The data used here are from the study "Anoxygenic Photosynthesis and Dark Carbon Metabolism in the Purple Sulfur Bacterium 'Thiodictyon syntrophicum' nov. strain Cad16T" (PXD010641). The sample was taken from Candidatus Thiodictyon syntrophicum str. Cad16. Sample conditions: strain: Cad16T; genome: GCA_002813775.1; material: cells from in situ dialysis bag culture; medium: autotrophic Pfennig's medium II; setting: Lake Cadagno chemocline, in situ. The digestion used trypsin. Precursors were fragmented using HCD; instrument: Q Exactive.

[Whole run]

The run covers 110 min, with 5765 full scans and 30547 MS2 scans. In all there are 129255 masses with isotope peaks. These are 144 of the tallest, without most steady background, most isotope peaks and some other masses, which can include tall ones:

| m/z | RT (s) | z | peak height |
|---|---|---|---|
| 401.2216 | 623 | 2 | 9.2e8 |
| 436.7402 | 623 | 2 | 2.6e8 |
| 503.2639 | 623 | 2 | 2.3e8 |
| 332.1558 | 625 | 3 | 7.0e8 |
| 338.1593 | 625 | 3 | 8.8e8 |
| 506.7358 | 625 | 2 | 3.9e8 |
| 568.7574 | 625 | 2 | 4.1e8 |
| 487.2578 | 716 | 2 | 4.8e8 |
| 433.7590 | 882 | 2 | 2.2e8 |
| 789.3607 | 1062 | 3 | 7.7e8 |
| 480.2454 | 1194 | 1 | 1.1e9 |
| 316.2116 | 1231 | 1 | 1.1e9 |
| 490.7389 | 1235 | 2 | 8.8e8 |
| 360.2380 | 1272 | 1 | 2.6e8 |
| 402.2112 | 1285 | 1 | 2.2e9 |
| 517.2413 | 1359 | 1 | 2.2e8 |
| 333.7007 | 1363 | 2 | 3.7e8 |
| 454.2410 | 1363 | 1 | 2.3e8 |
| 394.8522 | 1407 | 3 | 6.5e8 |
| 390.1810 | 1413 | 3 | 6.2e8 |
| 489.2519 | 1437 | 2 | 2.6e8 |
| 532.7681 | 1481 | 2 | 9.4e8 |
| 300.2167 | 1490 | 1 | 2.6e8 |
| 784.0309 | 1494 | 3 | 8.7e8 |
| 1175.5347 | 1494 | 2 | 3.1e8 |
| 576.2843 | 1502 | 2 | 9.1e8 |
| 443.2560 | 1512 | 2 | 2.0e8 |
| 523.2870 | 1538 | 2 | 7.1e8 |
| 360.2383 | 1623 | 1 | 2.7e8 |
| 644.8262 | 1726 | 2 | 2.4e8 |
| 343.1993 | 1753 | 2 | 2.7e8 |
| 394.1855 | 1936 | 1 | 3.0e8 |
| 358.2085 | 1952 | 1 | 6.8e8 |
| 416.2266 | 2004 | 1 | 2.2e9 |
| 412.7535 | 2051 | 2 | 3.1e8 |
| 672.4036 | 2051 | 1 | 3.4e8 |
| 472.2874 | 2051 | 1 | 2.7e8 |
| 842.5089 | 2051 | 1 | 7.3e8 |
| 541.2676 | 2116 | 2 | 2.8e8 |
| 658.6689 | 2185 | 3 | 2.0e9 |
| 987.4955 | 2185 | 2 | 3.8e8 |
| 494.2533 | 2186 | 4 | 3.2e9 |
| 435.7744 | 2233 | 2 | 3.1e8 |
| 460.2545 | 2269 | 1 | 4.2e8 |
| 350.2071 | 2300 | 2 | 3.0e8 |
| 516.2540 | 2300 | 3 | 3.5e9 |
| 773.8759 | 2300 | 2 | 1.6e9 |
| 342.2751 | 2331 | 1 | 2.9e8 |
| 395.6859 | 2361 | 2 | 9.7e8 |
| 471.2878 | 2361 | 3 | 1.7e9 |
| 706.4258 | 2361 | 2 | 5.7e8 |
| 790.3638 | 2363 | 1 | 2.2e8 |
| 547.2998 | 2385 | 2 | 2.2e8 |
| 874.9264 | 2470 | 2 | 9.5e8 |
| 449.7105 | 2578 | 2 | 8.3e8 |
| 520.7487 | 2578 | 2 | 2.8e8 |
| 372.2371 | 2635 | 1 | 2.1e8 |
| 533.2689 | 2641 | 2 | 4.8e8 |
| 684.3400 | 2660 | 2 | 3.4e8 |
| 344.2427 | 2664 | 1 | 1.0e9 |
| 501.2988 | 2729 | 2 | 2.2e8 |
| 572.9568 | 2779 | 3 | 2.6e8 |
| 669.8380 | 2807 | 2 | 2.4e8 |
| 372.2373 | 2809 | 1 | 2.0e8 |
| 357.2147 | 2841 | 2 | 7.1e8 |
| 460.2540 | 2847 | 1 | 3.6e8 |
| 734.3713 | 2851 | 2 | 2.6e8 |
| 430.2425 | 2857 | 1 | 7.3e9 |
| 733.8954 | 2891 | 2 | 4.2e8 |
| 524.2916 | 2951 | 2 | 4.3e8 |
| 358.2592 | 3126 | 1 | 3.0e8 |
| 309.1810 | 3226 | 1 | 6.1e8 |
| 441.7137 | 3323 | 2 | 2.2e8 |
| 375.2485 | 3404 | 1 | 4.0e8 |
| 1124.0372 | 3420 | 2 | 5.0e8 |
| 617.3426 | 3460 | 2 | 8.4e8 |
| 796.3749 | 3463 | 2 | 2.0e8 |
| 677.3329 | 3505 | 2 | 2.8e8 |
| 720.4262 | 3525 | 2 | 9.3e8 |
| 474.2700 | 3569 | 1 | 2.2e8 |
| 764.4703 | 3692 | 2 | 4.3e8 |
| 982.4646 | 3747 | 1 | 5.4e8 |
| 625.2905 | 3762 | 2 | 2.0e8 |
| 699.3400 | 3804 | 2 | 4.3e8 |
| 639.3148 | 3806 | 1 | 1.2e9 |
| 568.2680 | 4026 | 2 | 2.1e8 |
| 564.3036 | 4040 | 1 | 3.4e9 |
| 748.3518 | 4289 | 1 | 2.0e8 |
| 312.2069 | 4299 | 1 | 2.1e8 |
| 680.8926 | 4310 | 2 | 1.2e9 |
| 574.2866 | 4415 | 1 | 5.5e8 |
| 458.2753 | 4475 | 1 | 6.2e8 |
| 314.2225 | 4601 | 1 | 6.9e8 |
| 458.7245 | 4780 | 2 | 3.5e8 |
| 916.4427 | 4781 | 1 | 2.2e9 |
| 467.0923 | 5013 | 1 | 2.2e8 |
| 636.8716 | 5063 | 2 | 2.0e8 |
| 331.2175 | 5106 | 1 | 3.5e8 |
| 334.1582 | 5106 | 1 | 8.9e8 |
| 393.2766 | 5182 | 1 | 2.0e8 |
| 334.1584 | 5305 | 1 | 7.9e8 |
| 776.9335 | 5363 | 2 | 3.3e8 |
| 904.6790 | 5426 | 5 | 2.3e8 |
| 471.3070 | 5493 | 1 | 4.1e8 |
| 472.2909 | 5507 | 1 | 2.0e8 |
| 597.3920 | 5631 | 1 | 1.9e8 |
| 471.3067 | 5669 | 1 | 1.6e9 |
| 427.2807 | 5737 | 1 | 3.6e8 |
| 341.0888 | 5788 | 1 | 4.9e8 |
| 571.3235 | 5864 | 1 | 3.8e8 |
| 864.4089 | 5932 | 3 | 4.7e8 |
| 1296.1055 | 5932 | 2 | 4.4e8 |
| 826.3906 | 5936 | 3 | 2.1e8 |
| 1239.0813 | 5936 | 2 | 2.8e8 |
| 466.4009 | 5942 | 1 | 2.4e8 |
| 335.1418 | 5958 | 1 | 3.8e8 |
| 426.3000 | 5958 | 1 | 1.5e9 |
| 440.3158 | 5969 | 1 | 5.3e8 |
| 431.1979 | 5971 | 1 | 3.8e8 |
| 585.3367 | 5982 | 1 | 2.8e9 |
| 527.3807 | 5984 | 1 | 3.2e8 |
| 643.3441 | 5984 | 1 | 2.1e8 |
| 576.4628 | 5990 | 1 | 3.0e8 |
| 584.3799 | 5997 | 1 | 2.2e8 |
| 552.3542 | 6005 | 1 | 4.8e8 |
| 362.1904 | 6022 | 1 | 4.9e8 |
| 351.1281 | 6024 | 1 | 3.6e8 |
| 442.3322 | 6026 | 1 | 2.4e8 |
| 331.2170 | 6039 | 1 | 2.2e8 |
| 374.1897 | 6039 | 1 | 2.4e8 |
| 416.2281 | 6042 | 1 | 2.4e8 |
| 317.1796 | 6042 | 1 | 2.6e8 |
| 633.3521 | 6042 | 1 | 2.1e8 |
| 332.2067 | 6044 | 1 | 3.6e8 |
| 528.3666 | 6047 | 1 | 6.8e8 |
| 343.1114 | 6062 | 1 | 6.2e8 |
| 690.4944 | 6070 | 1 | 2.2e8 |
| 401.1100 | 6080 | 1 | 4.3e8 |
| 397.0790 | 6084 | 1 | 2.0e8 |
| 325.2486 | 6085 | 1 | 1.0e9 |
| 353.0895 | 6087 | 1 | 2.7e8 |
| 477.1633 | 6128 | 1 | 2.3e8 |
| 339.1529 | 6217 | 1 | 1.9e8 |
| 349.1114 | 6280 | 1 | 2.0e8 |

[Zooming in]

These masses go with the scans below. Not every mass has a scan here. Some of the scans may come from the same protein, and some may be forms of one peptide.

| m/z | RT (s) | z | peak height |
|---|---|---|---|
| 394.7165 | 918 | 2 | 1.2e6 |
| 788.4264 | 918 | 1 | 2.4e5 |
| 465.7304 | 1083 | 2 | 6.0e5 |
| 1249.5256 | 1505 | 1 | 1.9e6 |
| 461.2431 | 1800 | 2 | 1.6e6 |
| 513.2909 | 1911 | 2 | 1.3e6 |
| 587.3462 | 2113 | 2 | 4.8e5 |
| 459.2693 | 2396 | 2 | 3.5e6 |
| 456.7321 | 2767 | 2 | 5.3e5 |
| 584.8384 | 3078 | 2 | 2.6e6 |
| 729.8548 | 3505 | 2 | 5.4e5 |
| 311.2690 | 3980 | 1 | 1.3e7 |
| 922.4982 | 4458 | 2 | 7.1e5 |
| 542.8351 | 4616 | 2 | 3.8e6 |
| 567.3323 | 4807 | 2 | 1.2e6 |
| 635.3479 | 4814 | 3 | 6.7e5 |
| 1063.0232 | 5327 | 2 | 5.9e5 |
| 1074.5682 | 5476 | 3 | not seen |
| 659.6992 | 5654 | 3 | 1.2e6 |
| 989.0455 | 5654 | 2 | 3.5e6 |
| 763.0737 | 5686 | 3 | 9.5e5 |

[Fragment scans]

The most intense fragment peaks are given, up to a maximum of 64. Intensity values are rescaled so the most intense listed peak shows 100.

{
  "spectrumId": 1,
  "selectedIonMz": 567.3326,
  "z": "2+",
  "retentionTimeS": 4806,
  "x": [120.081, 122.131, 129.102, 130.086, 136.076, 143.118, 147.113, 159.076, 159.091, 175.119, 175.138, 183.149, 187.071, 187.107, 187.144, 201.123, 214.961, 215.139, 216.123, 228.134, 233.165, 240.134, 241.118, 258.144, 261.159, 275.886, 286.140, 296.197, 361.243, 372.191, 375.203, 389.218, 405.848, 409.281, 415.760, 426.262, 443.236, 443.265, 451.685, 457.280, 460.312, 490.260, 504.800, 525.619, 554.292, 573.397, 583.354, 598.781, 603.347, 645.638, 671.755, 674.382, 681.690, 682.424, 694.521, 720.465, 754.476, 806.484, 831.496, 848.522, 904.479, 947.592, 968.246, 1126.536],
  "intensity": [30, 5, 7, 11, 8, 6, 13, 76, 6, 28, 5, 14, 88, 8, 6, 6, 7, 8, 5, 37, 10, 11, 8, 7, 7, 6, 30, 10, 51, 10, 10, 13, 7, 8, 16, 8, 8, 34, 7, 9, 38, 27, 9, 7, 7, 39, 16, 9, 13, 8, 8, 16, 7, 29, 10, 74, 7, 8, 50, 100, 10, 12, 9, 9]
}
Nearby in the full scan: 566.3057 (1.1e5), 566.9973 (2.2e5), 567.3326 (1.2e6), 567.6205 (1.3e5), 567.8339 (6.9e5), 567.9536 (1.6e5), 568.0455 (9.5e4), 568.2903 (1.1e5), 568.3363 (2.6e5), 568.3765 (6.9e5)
Candidate peptides: {"DAVQFLVTIK": 0.99}
From: Dihydrolipoyllysine-residue succinyltransferase component of 2-oxoglutarate dehydrogenase complex (THSYN_28435, A0A2K8UFZ1, Candidatus Thiodictyon)
Fragment matches: 147.113 (y1 +K), 361.243 (y3 +TI), 460.312 (y4 +V), 573.397 (y5 +L), 720.465 (y6 +F), 848.522 (y7 +Q), 947.592 (y8 +V), 187.071 (b2 +DA), 286.140 (b3 +V), 129.102 (y1-H2O), 130.086 (y1-NH3), 831.496 (y7-NH3), 415.760 (y7-H2O 2+), 159.076 (a2), 258.144 (a3), 187.144 (internal-TI-CO), 201.123 (internal-VT), 215.139 (internal-TI), 228.134 (internal-VQ), 233.165 (internal-FL-CO), 261.159 (internal-FL), 375.203 (internal-VQF), 389.218 (internal-QFL), 120.081 (immonium F)
Likely co-fragmented peptide: RIEALVLTEALSIDR, charge 3, m/z 567.00; its peaks: 175.119 (y1), 490.260 (y4), 583.354 (b5), 603.347 (y5), 674.382 (y6), 682.424 (b6)

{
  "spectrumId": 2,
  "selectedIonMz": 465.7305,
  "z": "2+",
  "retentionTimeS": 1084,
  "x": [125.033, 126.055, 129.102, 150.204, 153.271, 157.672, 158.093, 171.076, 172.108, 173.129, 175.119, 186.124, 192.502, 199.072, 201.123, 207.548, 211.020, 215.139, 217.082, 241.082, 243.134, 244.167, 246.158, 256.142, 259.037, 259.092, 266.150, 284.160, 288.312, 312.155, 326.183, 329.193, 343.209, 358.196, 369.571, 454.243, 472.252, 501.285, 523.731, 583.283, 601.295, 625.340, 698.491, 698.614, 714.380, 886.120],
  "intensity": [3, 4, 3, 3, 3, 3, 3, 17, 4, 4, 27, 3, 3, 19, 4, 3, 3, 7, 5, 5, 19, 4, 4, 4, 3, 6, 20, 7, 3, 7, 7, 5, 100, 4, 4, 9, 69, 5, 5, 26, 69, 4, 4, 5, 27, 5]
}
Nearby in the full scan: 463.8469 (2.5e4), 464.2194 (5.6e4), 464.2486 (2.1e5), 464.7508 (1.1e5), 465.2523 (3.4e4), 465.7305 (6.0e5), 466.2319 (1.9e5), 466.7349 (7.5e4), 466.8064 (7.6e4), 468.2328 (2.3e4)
Candidate peptides: {"ESLEEPAR": 0.99}
From: Dihydrolipoyllysine-residue succinyltransferase component of 2-oxoglutarate dehydrogenase complex (THSYN_28435, A0A2K8UFZ1, Candidatus Thiodictyon)
Fragment matches: 175.119 (y1 +R), 246.158 (y2 +A), 343.209 (y3 +P), 472.252 (y4 +E), 601.295 (y5 +E), 714.380 (y6 +L), 217.082 (b2 +ES), 158.093 (y1-NH3), 326.183 (y3-NH3), 454.243 (y4-H2O), 583.283 (y5-H2O), 199.072 (b2-H2O), 312.155 (b3-H2O), 173.129 (internal-SL-CO), 201.123 (internal-SL), 215.139 (internal-LE-CO), 241.082 (internal-EE-H2O), 243.134 (internal-LE), 259.092 (internal-EE)

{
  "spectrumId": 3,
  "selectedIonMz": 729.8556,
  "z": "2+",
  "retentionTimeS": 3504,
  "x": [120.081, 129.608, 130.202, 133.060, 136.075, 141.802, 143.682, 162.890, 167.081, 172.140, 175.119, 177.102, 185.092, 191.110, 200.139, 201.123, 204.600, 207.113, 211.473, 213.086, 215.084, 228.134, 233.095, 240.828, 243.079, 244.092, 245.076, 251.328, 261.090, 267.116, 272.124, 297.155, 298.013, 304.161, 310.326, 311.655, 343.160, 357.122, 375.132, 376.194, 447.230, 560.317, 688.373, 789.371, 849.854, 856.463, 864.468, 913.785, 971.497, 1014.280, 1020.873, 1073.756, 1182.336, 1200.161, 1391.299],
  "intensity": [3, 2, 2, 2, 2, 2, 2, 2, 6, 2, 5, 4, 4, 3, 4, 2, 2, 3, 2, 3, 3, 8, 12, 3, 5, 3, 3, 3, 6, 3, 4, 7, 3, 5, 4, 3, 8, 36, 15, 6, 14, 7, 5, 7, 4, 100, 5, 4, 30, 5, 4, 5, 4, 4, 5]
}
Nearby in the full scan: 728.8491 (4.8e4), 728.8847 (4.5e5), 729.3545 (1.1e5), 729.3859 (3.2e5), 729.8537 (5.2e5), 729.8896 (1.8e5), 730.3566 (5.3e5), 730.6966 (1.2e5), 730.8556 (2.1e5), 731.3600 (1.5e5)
Candidate peptides: {"EMNLDPAQIAGSGR": 0.99}
From: Dihydrolipoyllysine-residue succinyltransferase component of 2-oxoglutarate dehydrogenase complex (THSYN_28435, A0A2K8UFZ1, Candidatus Thiodictyon)
Fragment matches: 175.119 (y1 +R), 376.194 (y4 +GSG), 447.230 (y5 +A), 560.317 (y6 +I), 688.373 (y7 +Q), 856.463 (y9 +PA), 971.497 (y10 +D), 261.090 (b2 +EM), 375.132 (b3 +N), 243.079 (b2-H2O), 357.122 (b3-H2O), 233.095 (a2), 185.092 (internal-DP-CO), 200.139 (internal-NL-CO), 213.086 (internal-DP), 228.134 (internal-NL), 297.155 (internal-PAQ), 343.160 (internal-NLD)

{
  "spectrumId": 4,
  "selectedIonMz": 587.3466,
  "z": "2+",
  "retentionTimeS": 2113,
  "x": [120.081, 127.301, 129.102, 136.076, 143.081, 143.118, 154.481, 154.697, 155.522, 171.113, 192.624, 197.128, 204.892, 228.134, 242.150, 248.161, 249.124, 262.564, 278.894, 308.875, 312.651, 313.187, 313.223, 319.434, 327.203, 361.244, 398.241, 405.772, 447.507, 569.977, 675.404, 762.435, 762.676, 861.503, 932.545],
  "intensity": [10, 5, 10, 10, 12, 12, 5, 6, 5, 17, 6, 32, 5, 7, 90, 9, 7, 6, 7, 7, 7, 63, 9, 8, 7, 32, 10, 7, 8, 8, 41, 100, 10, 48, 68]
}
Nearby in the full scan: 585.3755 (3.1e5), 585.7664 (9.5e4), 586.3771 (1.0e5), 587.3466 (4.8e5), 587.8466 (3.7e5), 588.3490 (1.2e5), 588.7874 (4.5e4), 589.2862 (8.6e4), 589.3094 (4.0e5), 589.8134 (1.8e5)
Candidate peptides: {"AAVAVSGSAVITK": 0.99}
From: Pilus assembly protein PilM (THSYN_10320, A0A2K8U6T0, Candidatus Thiodictyon)
Fragment matches: 248.161 (y2 +TK), 361.244 (y3 +I), 675.404 (y7), 762.435 (y8 +S), 861.503 (y9 +V), 932.545 (y10 +A), 143.081 (b2 +AA), 242.150 (b3 +V), 313.187 (b4 +A), 129.102 (y1-H2O), 143.118 (internal-AV-CO), 171.113 (internal-AV)

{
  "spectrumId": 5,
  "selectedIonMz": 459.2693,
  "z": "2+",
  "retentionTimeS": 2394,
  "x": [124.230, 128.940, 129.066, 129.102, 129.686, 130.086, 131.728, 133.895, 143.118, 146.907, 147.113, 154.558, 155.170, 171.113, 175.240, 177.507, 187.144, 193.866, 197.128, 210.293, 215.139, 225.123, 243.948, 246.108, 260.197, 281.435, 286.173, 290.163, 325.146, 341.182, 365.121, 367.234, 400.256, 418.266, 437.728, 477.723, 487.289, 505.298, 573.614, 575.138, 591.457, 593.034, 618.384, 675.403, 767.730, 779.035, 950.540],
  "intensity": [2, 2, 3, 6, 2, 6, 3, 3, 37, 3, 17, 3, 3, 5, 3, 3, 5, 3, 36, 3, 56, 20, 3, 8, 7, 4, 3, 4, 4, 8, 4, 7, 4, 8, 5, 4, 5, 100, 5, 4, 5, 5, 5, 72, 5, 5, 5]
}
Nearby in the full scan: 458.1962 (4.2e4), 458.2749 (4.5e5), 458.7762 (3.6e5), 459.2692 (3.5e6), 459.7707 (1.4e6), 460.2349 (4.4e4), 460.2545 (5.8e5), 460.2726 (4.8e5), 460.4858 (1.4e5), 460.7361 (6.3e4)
Candidate peptides: {"ELGISGTIK": 0.99}
From: Histidinol-phosphate aminotransferase (hisC, A0A2K8UDF7, Candidatus Thiodictyon)
Fragment matches: 147.113 (y1 +K), 260.197 (y2 +I), 418.266 (y4 +GT), 505.298 (y5 +S), 618.384 (y6 +I), 675.403 (y7 +G), 129.102 (y1-H2O), 130.086 (y1-NH3), 400.256 (y4-H2O), 487.289 (y5-H2O), 225.123 (b2-H2O), 215.139 (a2), 143.118 (internal-LG-CO), 171.113 (internal-LG), 246.108 (internal-SGT)

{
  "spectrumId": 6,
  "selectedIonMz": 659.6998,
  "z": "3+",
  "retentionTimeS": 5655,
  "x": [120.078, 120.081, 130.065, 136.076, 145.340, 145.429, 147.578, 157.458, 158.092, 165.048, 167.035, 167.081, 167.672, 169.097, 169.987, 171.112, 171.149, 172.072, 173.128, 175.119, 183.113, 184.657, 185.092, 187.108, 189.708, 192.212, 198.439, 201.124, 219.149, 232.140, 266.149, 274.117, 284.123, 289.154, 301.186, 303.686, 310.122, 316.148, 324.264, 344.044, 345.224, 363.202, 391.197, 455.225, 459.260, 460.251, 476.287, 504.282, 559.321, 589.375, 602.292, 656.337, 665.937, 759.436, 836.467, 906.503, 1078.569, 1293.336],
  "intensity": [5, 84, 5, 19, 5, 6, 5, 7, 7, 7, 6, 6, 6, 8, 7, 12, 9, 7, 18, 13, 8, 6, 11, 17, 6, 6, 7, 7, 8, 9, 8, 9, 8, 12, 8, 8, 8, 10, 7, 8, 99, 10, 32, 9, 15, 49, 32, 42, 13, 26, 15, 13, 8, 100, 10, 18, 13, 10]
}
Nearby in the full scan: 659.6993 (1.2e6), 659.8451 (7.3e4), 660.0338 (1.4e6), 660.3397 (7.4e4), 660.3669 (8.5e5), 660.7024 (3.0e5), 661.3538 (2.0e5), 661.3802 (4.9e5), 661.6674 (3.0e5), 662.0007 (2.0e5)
Candidate peptides: {"LGLGYIPSVGNFVTVDLGR": 0.99}
From: Histidinol-phosphate aminotransferase (hisC, A0A2K8UDF7, Candidatus Thiodictyon)
Fragment matches: 175.119 (y1 +R), 232.140 (y2 +G), 345.224 (y3 +L), 460.251 (y4 +D), 559.321 (y5 +V), 759.436 (y7 +VT), 906.503 (y8 +F), 171.112 (b2 +LG), 504.282 (b5 +LGY), 158.092 (y1-NH3), 476.287 (a5), 167.081 (internal-PS-H2O), 169.097 (internal-SV-H2O), 172.072 (internal-GN), 173.128 (internal-VT-CO), 183.113 (internal-VT-H2O), 185.092 (internal-PS), 187.108 (internal-SV), 201.124 (internal-VT), 316.148 (internal-TVD), 391.197 (internal-GLGY), 455.225 (internal-PSVGN), 602.292 (internal-PSVGNF), 120.081 (immonium F), 136.076 (immonium Y)

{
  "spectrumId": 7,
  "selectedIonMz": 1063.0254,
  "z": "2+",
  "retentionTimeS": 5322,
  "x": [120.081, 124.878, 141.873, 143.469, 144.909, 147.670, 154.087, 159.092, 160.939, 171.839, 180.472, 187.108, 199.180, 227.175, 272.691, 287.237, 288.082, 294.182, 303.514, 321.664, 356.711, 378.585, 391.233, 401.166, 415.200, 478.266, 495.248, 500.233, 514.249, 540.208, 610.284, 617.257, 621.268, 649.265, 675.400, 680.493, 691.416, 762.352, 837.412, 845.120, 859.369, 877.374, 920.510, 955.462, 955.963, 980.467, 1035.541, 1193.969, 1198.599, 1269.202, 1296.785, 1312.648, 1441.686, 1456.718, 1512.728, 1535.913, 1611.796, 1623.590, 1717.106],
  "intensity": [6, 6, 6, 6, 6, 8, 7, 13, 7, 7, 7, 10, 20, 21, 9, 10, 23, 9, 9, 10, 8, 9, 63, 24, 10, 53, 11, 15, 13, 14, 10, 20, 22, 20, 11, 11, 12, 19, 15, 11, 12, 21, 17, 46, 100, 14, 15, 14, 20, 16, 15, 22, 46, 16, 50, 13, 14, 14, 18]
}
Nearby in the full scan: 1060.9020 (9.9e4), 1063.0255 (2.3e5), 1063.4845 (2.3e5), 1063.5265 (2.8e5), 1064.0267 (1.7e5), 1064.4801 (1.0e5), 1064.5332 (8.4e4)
Candidate peptides: {"ILDGDVAENYDTEVLSPFK": 0.99}
From: Pilus assembly protein PilM (THSYN_10320, A0A2K8U6T0, Candidatus Thiodictyon)
Fragment matches: 294.182 (y2 +FK), 391.233 (y3 +P), 478.266 (y4 +S), 920.510 (y8), 1035.541 (y9 +D), 1198.599 (y10 +Y), 1312.648 (y11 +N), 1441.686 (y12 +E), 1512.728 (y13 +A), 1611.796 (y14 +V), 227.175 (b2 +IL), 514.249 (b5 +DGD), 199.180 (a2), 288.082 (internal-DGD), 401.166 (internal-LDGD), 120.081 (immonium F)

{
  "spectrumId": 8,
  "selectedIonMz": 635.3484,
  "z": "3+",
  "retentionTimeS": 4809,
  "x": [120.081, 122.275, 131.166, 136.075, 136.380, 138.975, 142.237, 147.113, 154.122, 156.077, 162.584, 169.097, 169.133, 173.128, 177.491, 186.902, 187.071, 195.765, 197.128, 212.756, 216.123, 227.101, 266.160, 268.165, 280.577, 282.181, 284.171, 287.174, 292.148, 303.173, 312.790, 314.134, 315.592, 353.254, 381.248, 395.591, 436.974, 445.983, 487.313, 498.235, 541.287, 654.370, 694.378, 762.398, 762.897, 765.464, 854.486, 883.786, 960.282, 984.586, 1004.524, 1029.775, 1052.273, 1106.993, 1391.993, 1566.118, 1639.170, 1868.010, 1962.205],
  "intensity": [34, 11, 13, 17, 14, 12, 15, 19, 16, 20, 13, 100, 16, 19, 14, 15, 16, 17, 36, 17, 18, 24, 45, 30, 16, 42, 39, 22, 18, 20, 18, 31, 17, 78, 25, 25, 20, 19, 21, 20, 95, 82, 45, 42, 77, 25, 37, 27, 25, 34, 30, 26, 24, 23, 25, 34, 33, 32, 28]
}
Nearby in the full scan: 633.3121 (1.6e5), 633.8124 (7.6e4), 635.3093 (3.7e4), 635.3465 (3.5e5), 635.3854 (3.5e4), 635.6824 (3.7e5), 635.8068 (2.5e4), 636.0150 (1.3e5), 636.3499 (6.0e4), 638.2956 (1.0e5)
Candidate peptides: {"VPALPESVADATVLAWHK": 0.99}
From: Dihydrolipoyllysine-residue succinyltransferase component of 2-oxoglutarate dehydrogenase complex (THSYN_28435, A0A2K8UFZ1, Candidatus Thiodictyon)
Fragment matches: 147.113 (y1 +K), 284.171 (y2 +H), 541.287 (y4 +AW), 654.370 (y5 +L), 854.486 (y7 +TV), 762.398 (y14 2+), 197.128 (b2 +VP), 268.165 (b3 +A), 381.248 (b4 +L), 694.378 (b7 +PES), 266.160 (y2-H2O), 169.133 (a2), 353.254 (a4), 282.181 (internal-PAL), 314.134 (internal-PES), 762.897 (y14 2+ isotope)

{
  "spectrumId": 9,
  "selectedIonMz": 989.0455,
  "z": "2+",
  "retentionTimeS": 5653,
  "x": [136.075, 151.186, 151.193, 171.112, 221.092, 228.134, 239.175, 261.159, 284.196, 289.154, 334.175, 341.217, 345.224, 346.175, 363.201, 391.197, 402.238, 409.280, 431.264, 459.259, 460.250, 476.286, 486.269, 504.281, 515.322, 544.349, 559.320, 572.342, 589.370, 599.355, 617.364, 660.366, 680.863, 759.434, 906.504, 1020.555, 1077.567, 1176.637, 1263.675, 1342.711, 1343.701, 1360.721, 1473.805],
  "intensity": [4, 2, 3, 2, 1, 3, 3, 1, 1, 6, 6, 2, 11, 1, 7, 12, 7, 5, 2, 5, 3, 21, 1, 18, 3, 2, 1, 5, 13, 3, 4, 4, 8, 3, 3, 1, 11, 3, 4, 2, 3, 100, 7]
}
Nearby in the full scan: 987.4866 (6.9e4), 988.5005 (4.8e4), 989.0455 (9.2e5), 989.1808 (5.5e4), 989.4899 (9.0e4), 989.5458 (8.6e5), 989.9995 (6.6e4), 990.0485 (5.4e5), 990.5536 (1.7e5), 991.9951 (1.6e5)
The same neutral mass as scan 6, at another charge and at about the same time. The peaks in common include scan 6's b2, b5, y3, y4, y5, y7 and y8.
Candidate peptides: {"LGLGYIPSVGNFVTVDLGR": 0.99}
From: Histidinol-phosphate aminotransferase (hisC, A0A2K8UDF7, Candidatus Thiodictyon)
Fragment matches: 345.224 (y3 +LGR), 460.250 (y4 +D), 559.320 (y5 +V), 660.366 (y6 +T), 759.434 (y7 +V), 906.504 (y8 +F), 1020.555 (y9 +N), 1077.567 (y10 +G), 1176.637 (y11 +V), 1263.675 (y12 +S), 1360.721 (y13 +P), 680.863 (y13 2+), 1473.805 (y14 +I), 171.112 (b2 +LG), 284.196 (b3 +L), 341.217 (b4 +G), 504.281 (b5 +Y), 617.364 (b6 +I), 1342.711 (y13-H2O), 1343.701 (y13-NH3), 486.269 (b5-H2O), 599.355 (b6-H2O), 476.286 (a5), 589.370 (a6), 221.092 (internal-GY), 228.134 (internal-GLG), 334.175 (internal-LGY), 391.197 (internal-GLGY), 136.075 (immonium Y)

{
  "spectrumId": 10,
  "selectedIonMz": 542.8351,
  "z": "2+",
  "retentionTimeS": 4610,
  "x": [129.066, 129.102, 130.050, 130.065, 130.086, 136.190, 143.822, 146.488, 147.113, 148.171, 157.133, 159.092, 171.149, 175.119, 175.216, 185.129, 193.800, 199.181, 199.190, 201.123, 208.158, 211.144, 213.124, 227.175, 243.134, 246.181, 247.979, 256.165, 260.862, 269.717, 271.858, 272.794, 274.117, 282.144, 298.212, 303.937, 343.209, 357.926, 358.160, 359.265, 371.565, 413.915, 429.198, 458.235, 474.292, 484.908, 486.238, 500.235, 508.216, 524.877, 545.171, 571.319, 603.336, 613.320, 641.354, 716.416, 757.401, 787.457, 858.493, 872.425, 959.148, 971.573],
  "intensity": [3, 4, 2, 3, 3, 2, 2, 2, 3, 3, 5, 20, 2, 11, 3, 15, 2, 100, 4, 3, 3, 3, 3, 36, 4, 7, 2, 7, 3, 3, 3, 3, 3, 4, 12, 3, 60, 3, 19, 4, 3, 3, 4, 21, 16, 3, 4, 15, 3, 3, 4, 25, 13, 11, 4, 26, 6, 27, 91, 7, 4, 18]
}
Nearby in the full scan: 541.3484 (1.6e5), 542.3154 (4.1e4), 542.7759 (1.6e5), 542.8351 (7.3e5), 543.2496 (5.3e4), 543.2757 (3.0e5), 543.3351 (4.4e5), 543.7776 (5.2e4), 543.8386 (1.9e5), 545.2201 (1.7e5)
Candidate peptides: {"LLAALEDIVK": 0.99}
From: Histidinol-phosphate aminotransferase (hisC, A0A2K8UDF7, Candidatus Thiodictyon)
Fragment matches: 147.113 (y1 +K), 246.181 (y2 +V), 359.265 (y3 +I), 474.292 (y4 +D), 603.336 (y5 +E), 716.416 (y6 +L), 787.457 (y7 +A), 858.493 (y8 +A), 971.573 (y9 +L), 227.175 (b2 +LL), 298.212 (b3 +A), 129.102 (y1-H2O), 130.086 (y1-NH3), 199.181 (a2), 157.133 (internal-LA-CO), 185.129 (internal-LA), 243.134 (internal-LE), 256.165 (internal-LAA), 358.160 (internal-LED), 429.198 (internal-ALED)

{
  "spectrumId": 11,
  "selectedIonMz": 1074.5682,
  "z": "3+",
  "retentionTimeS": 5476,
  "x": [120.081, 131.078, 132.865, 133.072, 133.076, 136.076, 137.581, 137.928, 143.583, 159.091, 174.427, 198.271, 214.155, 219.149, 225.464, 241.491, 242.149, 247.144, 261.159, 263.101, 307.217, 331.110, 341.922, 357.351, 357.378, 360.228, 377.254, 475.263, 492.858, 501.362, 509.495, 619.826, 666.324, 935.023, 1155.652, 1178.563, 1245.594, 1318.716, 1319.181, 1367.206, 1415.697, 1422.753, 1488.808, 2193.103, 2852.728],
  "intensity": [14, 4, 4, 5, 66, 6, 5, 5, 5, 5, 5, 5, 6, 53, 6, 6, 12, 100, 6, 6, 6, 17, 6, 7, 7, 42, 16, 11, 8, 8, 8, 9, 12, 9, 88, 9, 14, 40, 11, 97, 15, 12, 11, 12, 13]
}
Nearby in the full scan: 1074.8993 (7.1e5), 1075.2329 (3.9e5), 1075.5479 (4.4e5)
Candidate peptides: {"VFLQPGTESLFSAHAFAVYPIATQAVGATAR at M+1": 0.60}
From: Histidinol-phosphate aminotransferase (hisC, A0A2K8UDF7, Candidatus Thiodictyon), if the peptide is right
Fragment matches: 475.263 (y5), 1155.652 (y12), 1318.716 (y13 +Y), 1488.808 (y15 +AV), 1367.206 (y27 2+), 247.144 (b2 +VF), 360.228 (b3 +L), 219.149 (a2), 214.155 (internal-LQ-CO), 242.149 (internal-LQ), 261.159 (internal-FL), 120.081 (immonium F), 136.076 (immonium Y)

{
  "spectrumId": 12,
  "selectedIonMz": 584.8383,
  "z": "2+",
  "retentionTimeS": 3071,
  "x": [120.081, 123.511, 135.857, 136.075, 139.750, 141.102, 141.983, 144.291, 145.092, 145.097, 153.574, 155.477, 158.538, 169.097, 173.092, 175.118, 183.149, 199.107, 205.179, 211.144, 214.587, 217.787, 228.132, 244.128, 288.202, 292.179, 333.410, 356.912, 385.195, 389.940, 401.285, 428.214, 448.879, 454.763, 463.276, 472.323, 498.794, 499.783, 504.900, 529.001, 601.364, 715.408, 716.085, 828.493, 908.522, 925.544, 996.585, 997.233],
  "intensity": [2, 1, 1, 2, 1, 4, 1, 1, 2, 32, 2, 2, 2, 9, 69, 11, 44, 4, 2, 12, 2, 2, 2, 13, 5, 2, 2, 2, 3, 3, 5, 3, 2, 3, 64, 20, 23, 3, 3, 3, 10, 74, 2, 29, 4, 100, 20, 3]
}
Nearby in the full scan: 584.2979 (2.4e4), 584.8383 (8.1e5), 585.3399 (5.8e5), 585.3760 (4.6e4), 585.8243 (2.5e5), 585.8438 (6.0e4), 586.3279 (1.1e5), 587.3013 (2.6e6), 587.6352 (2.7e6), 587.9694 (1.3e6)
Candidate peptides: {"TAAPINEALLR": 0.99}
From: Histidinol-phosphate aminotransferase (hisC, A0A2K8UDF7, Candidatus Thiodictyon)
Fragment matches: 175.118 (y1 +R), 288.202 (y2 +L), 401.285 (y3 +L), 472.323 (y4 +A), 601.364 (y5 +E), 715.408 (y6 +N), 828.493 (y7 +I), 925.544 (y8 +P), 463.276 (y8 2+), 996.585 (y9 +A), 498.794 (y9 2+), 173.092 (b2 +TA), 244.128 (b3 +A), 292.179 (y5-H2O 2+), 908.522 (y8-NH3), 454.763 (y8-NH3 2+), 145.097 (a2), 141.102 (internal-AP-CO), 169.097 (internal-AP), 183.149 (internal-PI-CO), 211.144 (internal-PI), 228.132 (internal-IN), 428.214 (internal-INEA)

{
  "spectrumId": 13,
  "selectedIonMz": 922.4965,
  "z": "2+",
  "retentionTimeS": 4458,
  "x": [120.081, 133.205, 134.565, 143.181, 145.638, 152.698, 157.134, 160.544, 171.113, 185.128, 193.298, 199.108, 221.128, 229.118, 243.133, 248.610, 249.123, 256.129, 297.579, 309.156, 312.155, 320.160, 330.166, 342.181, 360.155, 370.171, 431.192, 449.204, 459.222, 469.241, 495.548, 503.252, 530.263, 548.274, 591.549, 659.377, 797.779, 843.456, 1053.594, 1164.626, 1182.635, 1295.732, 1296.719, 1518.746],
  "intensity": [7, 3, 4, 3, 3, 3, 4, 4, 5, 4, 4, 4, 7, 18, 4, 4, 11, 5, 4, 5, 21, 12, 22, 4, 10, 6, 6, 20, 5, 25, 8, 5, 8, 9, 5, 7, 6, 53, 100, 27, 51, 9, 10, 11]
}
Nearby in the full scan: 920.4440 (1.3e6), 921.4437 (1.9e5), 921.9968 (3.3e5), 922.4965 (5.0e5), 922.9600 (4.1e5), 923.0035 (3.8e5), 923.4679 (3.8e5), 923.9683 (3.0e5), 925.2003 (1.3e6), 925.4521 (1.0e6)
Candidate peptides: {"VETFAIEPLPSNAVVEK at M+1": 0.90}
From: Pilus assembly protein PilM (THSYN_10320, A0A2K8U6T0, Candidatus Thiodictyon)
Fragment matches: 659.377 (y6), 843.456 (y8 +PS), 1053.594 (y10 +PL), 1182.635 (y11 +E), 1295.732 (y12 +I), 229.118 (b2 +VE), 330.166 (b3 +T), 548.274 (b5 +FA), 1164.626 (y11-H2O), 312.155 (b3-H2O), 459.222 (b4-H2O), 530.263 (b5-H2O), 157.134 (internal-AI-CO), 171.113 (internal-AV), 185.128 (internal-AI), 221.128 (internal-TF-CO), 243.133 (internal-IE), 249.123 (internal-TF), 320.160 (internal-TFA), 370.171 (internal-PSNA), 449.204 (internal-ETFA), 469.241 (internal-PSNAV), 120.081 (immonium F)

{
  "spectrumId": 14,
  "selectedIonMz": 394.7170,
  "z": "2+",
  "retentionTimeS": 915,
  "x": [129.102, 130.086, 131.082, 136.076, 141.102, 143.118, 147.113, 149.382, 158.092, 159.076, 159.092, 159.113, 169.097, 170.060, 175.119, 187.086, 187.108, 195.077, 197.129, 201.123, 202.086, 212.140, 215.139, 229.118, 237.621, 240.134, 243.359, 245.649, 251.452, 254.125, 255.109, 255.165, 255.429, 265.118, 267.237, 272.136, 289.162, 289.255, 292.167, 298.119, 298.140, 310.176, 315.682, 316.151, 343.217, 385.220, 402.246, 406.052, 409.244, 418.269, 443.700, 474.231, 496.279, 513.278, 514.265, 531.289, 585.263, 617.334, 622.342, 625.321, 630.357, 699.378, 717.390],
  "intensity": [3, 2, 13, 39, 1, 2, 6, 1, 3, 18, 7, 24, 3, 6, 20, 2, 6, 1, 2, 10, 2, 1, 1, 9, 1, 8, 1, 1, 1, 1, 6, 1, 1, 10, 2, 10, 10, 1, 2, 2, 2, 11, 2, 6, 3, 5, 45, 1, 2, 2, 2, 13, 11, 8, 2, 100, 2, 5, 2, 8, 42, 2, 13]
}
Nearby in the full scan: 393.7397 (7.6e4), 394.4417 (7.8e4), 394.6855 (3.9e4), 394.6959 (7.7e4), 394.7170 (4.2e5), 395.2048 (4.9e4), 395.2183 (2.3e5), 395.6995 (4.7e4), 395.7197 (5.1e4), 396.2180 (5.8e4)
Candidate peptides: {"ASVELNR": 0.99}
From: Histidinol-phosphate aminotransferase (hisC, A0A2K8UDF7, Candidatus Thiodictyon)
Fragment matches: 175.119 (y1 +R), 289.162 (y2 +N), 402.246 (y3 +L), 531.289 (y4 +E), 630.357 (y5 +V), 315.682 (y5 2+), 717.390 (y6 +S), 159.076 (b2 +AS), 158.092 (y1-NH3), 272.136 (y2-NH3), 385.220 (y3-NH3), 513.278 (y4-H2O), 514.265 (y4-NH3), 699.378 (y6-H2O), 240.134 (b3-H2O), 131.082 (a2), 159.113 (internal-SV-CO), 169.097 (internal-SV-H2O), 187.108 (internal-SV), 201.123 (internal-VE-CO), 229.118 (internal-VE), 298.140 (internal-SVE-H2O), 316.151 (internal-SVE)

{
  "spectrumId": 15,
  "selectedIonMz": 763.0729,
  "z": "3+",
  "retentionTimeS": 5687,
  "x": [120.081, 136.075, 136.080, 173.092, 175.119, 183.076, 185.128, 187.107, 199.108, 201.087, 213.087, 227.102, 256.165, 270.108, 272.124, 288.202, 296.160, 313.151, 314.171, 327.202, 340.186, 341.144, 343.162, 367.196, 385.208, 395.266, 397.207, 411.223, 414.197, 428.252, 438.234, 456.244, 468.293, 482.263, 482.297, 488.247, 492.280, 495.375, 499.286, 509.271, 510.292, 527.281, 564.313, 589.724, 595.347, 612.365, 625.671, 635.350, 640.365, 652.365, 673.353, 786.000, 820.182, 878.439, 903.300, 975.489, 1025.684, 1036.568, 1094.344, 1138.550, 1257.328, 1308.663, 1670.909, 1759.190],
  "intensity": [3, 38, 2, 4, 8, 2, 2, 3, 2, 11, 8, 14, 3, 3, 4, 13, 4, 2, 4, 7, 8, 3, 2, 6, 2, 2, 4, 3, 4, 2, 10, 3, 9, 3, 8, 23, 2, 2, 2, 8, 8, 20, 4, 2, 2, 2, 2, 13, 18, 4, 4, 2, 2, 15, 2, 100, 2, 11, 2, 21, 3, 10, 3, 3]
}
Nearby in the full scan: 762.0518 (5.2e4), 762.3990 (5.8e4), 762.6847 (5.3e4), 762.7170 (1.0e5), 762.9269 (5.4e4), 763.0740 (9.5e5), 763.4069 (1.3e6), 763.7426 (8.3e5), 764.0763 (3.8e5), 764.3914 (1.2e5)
Candidate peptides: {"EAIAAALPELGLYPDGAAFELR": 0.99}
From: Histidinol-phosphate aminotransferase (hisC, A0A2K8UDF7, Candidatus Thiodictyon)
Fragment matches: 175.119 (y1 +R), 288.202 (y2 +L), 564.313 (y4 +FE), 635.350 (y5 +A), 878.439 (y8 +DGA), 975.489 (y9 +P), 488.247 (y9 2+), 1138.550 (y10 +Y), 1308.663 (y12 +GL), 201.087 (b2 +EA), 314.171 (b3 +I), 385.208 (b4 +A), 456.244 (b5 +A), 527.281 (b6 +A), 640.365 (b7 +L), 1036.568 (b11), 183.076 (b2-H2O), 296.160 (b3-H2O), 367.196 (b4-H2O), 438.234 (b5-H2O), 509.271 (b6-H2O), 173.092 (a2), 428.252 (a5), 499.286 (a6), 185.128 (internal-AI), 199.108 (internal-PE-CO), 213.087 (internal-PD), 227.102 (internal-PE), 256.165 (internal-AIA), 270.108 (internal-PDG), 327.202 (internal-AIAA), 340.186 (internal-LPE), 341.144 (internal-PDGA), 397.207 (internal-PELG), 411.223 (internal-ALPE), 510.292 (internal-PELGL), 673.353 (internal-PELGLY), 120.081 (immonium F), 136.075 (immonium Y)

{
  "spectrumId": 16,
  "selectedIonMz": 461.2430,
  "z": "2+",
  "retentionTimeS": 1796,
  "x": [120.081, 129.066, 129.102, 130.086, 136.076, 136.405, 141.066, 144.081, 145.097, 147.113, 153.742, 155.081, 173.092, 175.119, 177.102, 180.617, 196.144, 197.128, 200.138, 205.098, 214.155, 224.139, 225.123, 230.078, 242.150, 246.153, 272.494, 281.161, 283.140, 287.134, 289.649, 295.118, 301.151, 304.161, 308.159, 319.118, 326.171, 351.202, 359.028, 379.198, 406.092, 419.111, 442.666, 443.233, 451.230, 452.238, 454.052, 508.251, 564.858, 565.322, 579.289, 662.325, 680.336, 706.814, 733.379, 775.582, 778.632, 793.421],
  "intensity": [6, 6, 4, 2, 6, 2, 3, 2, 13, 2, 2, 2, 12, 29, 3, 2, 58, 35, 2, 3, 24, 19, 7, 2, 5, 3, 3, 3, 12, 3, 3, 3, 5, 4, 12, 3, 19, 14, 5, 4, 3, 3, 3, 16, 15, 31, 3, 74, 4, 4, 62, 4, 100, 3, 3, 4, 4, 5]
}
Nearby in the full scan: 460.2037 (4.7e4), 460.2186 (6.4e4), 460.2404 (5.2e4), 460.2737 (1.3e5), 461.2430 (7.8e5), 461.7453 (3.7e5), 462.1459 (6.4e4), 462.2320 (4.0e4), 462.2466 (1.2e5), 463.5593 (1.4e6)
Candidate peptides: {"QLTAGFER": 0.99}
From: Histidinol-phosphate aminotransferase (hisC, A0A2K8UDF7, Candidatus Thiodictyon)
Fragment matches: 175.119 (y1 +R), 304.161 (y2 +E), 451.230 (y3 +F), 508.251 (y4 +G), 579.289 (y5 +A), 680.336 (y6 +T), 793.421 (y7 +L), 242.150 (b2 +QL), 287.134 (y2-NH3), 662.325 (y6-H2O), 224.139 (b2-H2O), 225.123 (b2-NH3), 326.171 (b3-NH3), 214.155 (a2), 452.238 (prec-H2O 2+), 129.066 (internal-AG), 145.097 (internal-TA-CO), 155.081 (internal-TA-H2O), 173.092 (internal-TA), 177.102 (internal-GF-CO), 205.098 (internal-GF), 120.081 (immonium F)

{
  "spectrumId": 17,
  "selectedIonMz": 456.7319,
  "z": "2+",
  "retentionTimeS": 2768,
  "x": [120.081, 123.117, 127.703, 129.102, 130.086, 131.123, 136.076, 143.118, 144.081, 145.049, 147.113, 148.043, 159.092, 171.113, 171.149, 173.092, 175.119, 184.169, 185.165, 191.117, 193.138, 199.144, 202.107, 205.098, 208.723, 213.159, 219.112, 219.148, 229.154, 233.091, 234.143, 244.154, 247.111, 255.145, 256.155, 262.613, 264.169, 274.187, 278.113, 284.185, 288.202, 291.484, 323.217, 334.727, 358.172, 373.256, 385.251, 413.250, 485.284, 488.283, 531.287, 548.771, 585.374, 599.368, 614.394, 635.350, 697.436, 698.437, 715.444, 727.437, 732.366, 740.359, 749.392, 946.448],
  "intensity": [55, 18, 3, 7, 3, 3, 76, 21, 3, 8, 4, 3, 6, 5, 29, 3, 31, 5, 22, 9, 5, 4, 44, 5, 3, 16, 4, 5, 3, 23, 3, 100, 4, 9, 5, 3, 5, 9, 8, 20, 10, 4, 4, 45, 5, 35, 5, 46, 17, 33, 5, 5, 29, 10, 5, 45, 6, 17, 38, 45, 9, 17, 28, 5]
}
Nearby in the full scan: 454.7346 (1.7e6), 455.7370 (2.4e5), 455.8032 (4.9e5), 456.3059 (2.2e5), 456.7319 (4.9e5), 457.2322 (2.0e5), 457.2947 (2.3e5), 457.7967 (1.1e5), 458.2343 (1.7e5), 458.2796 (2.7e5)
Candidate peptides: {"YNFDVVR": 0.99}
From: cytochrome-c oxidase (THSYN_08760, A0A2K8U621, Candidatus Thiodictyon)
Fragment matches: 175.119 (y1 +R), 274.187 (y2 +V), 373.256 (y3 +V), 488.283 (y4 +D), 635.350 (y5 +F), 749.392 (y6 +N), 278.113 (b2 +YN), 732.366 (y6-NH3), 120.081 (immonium F), 136.076 (immonium Y)

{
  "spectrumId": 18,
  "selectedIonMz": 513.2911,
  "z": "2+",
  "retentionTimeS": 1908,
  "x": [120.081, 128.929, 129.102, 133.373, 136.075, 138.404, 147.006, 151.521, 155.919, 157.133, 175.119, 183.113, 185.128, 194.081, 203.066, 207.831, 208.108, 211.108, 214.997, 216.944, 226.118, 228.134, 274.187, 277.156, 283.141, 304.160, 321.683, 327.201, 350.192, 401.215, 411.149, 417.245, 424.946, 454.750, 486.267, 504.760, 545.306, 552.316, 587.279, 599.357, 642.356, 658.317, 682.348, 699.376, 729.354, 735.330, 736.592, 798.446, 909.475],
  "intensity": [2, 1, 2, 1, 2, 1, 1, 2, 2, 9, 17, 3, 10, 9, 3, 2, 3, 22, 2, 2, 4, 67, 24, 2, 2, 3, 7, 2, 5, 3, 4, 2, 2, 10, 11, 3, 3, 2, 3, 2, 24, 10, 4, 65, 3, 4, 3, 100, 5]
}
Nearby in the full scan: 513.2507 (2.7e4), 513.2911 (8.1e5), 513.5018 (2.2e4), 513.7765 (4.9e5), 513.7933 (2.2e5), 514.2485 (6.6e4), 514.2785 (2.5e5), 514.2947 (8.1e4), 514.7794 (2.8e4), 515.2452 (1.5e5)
Candidate peptides: {"VQVGPQLER": 0.99}
From: SPOR domain-containing protein (THSYN_10880, A0A2K8U786, Candidatus Thiodictyon)
Fragment matches: 175.119 (y1 +R), 304.160 (y2 +E), 417.245 (y3 +L), 545.306 (y4 +Q), 642.356 (y5 +P), 321.683 (y5 2+), 699.376 (y6 +G), 350.192 (y6 2+), 798.446 (y7 +V), 228.134 (b2 +VQ), 327.201 (b3 +V), 682.348 (y6-NH3), 909.475 (y8-NH3), 454.750 (y8-H2O 2+), 211.108 (b2-NH3), 226.118 (internal-PQ), 283.141 (internal-GPQ)

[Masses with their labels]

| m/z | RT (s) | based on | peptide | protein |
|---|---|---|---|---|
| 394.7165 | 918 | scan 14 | ASVELNR | hisC |
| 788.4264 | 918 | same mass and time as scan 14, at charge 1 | ASVELNR | hisC |
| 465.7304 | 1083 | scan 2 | ESLEEPAR | Dihydrolipoyllysine-residue succinyltransferase component of 2-oxoglutarate dehydrogenase complex (A0A2K8UFZ1) |
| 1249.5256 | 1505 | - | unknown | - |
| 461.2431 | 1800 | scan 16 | QLTAGFER | hisC |
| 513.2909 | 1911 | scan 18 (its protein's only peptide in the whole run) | VQVGPQLER | SPOR domain-containing protein (A0A2K8U786) (rests on one peptide) |
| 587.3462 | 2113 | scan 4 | AAVAVSGSAVITK | Pilus assembly protein PilM (A0A2K8U6T0) |
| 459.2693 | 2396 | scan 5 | ELGISGTIK | hisC |
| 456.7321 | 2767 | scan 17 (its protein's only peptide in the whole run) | YNFDVVR | cytochrome-c oxidase (A0A2K8U621) (rests on one peptide) |
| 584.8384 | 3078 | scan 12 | TAAPINEALLR | hisC |
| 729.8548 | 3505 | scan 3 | EMNLDPAQIAGSGR | Dihydrolipoyllysine-residue succinyltransferase component of 2-oxoglutarate dehydrogenase complex (A0A2K8UFZ1) |
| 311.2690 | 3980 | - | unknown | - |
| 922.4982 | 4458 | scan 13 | VETFAIEPLPSNAVVEK at M+1 | Pilus assembly protein PilM (A0A2K8U6T0) |
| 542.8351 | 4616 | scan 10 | LLAALEDIVK | hisC |
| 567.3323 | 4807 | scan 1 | DAVQFLVTIK | Dihydrolipoyllysine-residue succinyltransferase component of 2-oxoglutarate dehydrogenase complex (A0A2K8UFZ1) |
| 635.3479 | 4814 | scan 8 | VPALPESVADATVLAWHK | Dihydrolipoyllysine-residue succinyltransferase component of 2-oxoglutarate dehydrogenase complex (A0A2K8UFZ1) |
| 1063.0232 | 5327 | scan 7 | ILDGDVAENYDTEVLSPFK | Pilus assembly protein PilM (A0A2K8U6T0) |
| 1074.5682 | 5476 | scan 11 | VFLQPGTESLFSAHAFAVYPIATQAVGATAR at M+1 (uncertain) | hisC, if the peptide is right |
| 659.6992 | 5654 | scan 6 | LGLGYIPSVGNFVTVDLGR | hisC |
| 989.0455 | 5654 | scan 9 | LGLGYIPSVGNFVTVDLGR | hisC |
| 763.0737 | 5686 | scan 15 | EAIAAALPELGLYPDGAAFELR | hisC |

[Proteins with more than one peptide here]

- Scans 1, 2, 3 and 8: 4 peptides of Dihydrolipoyllysine-residue succinyltransferase component of 2-oxoglutarate dehydrogenase complex (THSYN_28435, A0A2K8UFZ1, Candidatus Thiodictyon). These scans cover residues 7-24, 126-139 and 392-409 of its 414 residues.
- Scans 4, 7 and 13: 3 peptides of Pilus assembly protein PilM (THSYN_10320, A0A2K8U6T0, Candidatus Thiodictyon). These scans cover residues 39-55, 81-93 and 250-268 of its 357 residues.
- Scans 5, 6, 9, 10, 12, 14, 15 and 16: 7 peptides of Histidinol-phosphate aminotransferase (hisC, A0A2K8UDF7, Candidatus Thiodictyon). These scans cover residues 34-42, 58-79, 282-288, 293-330 and 360-369 of its 371 residues. Scan 11 may belong here too.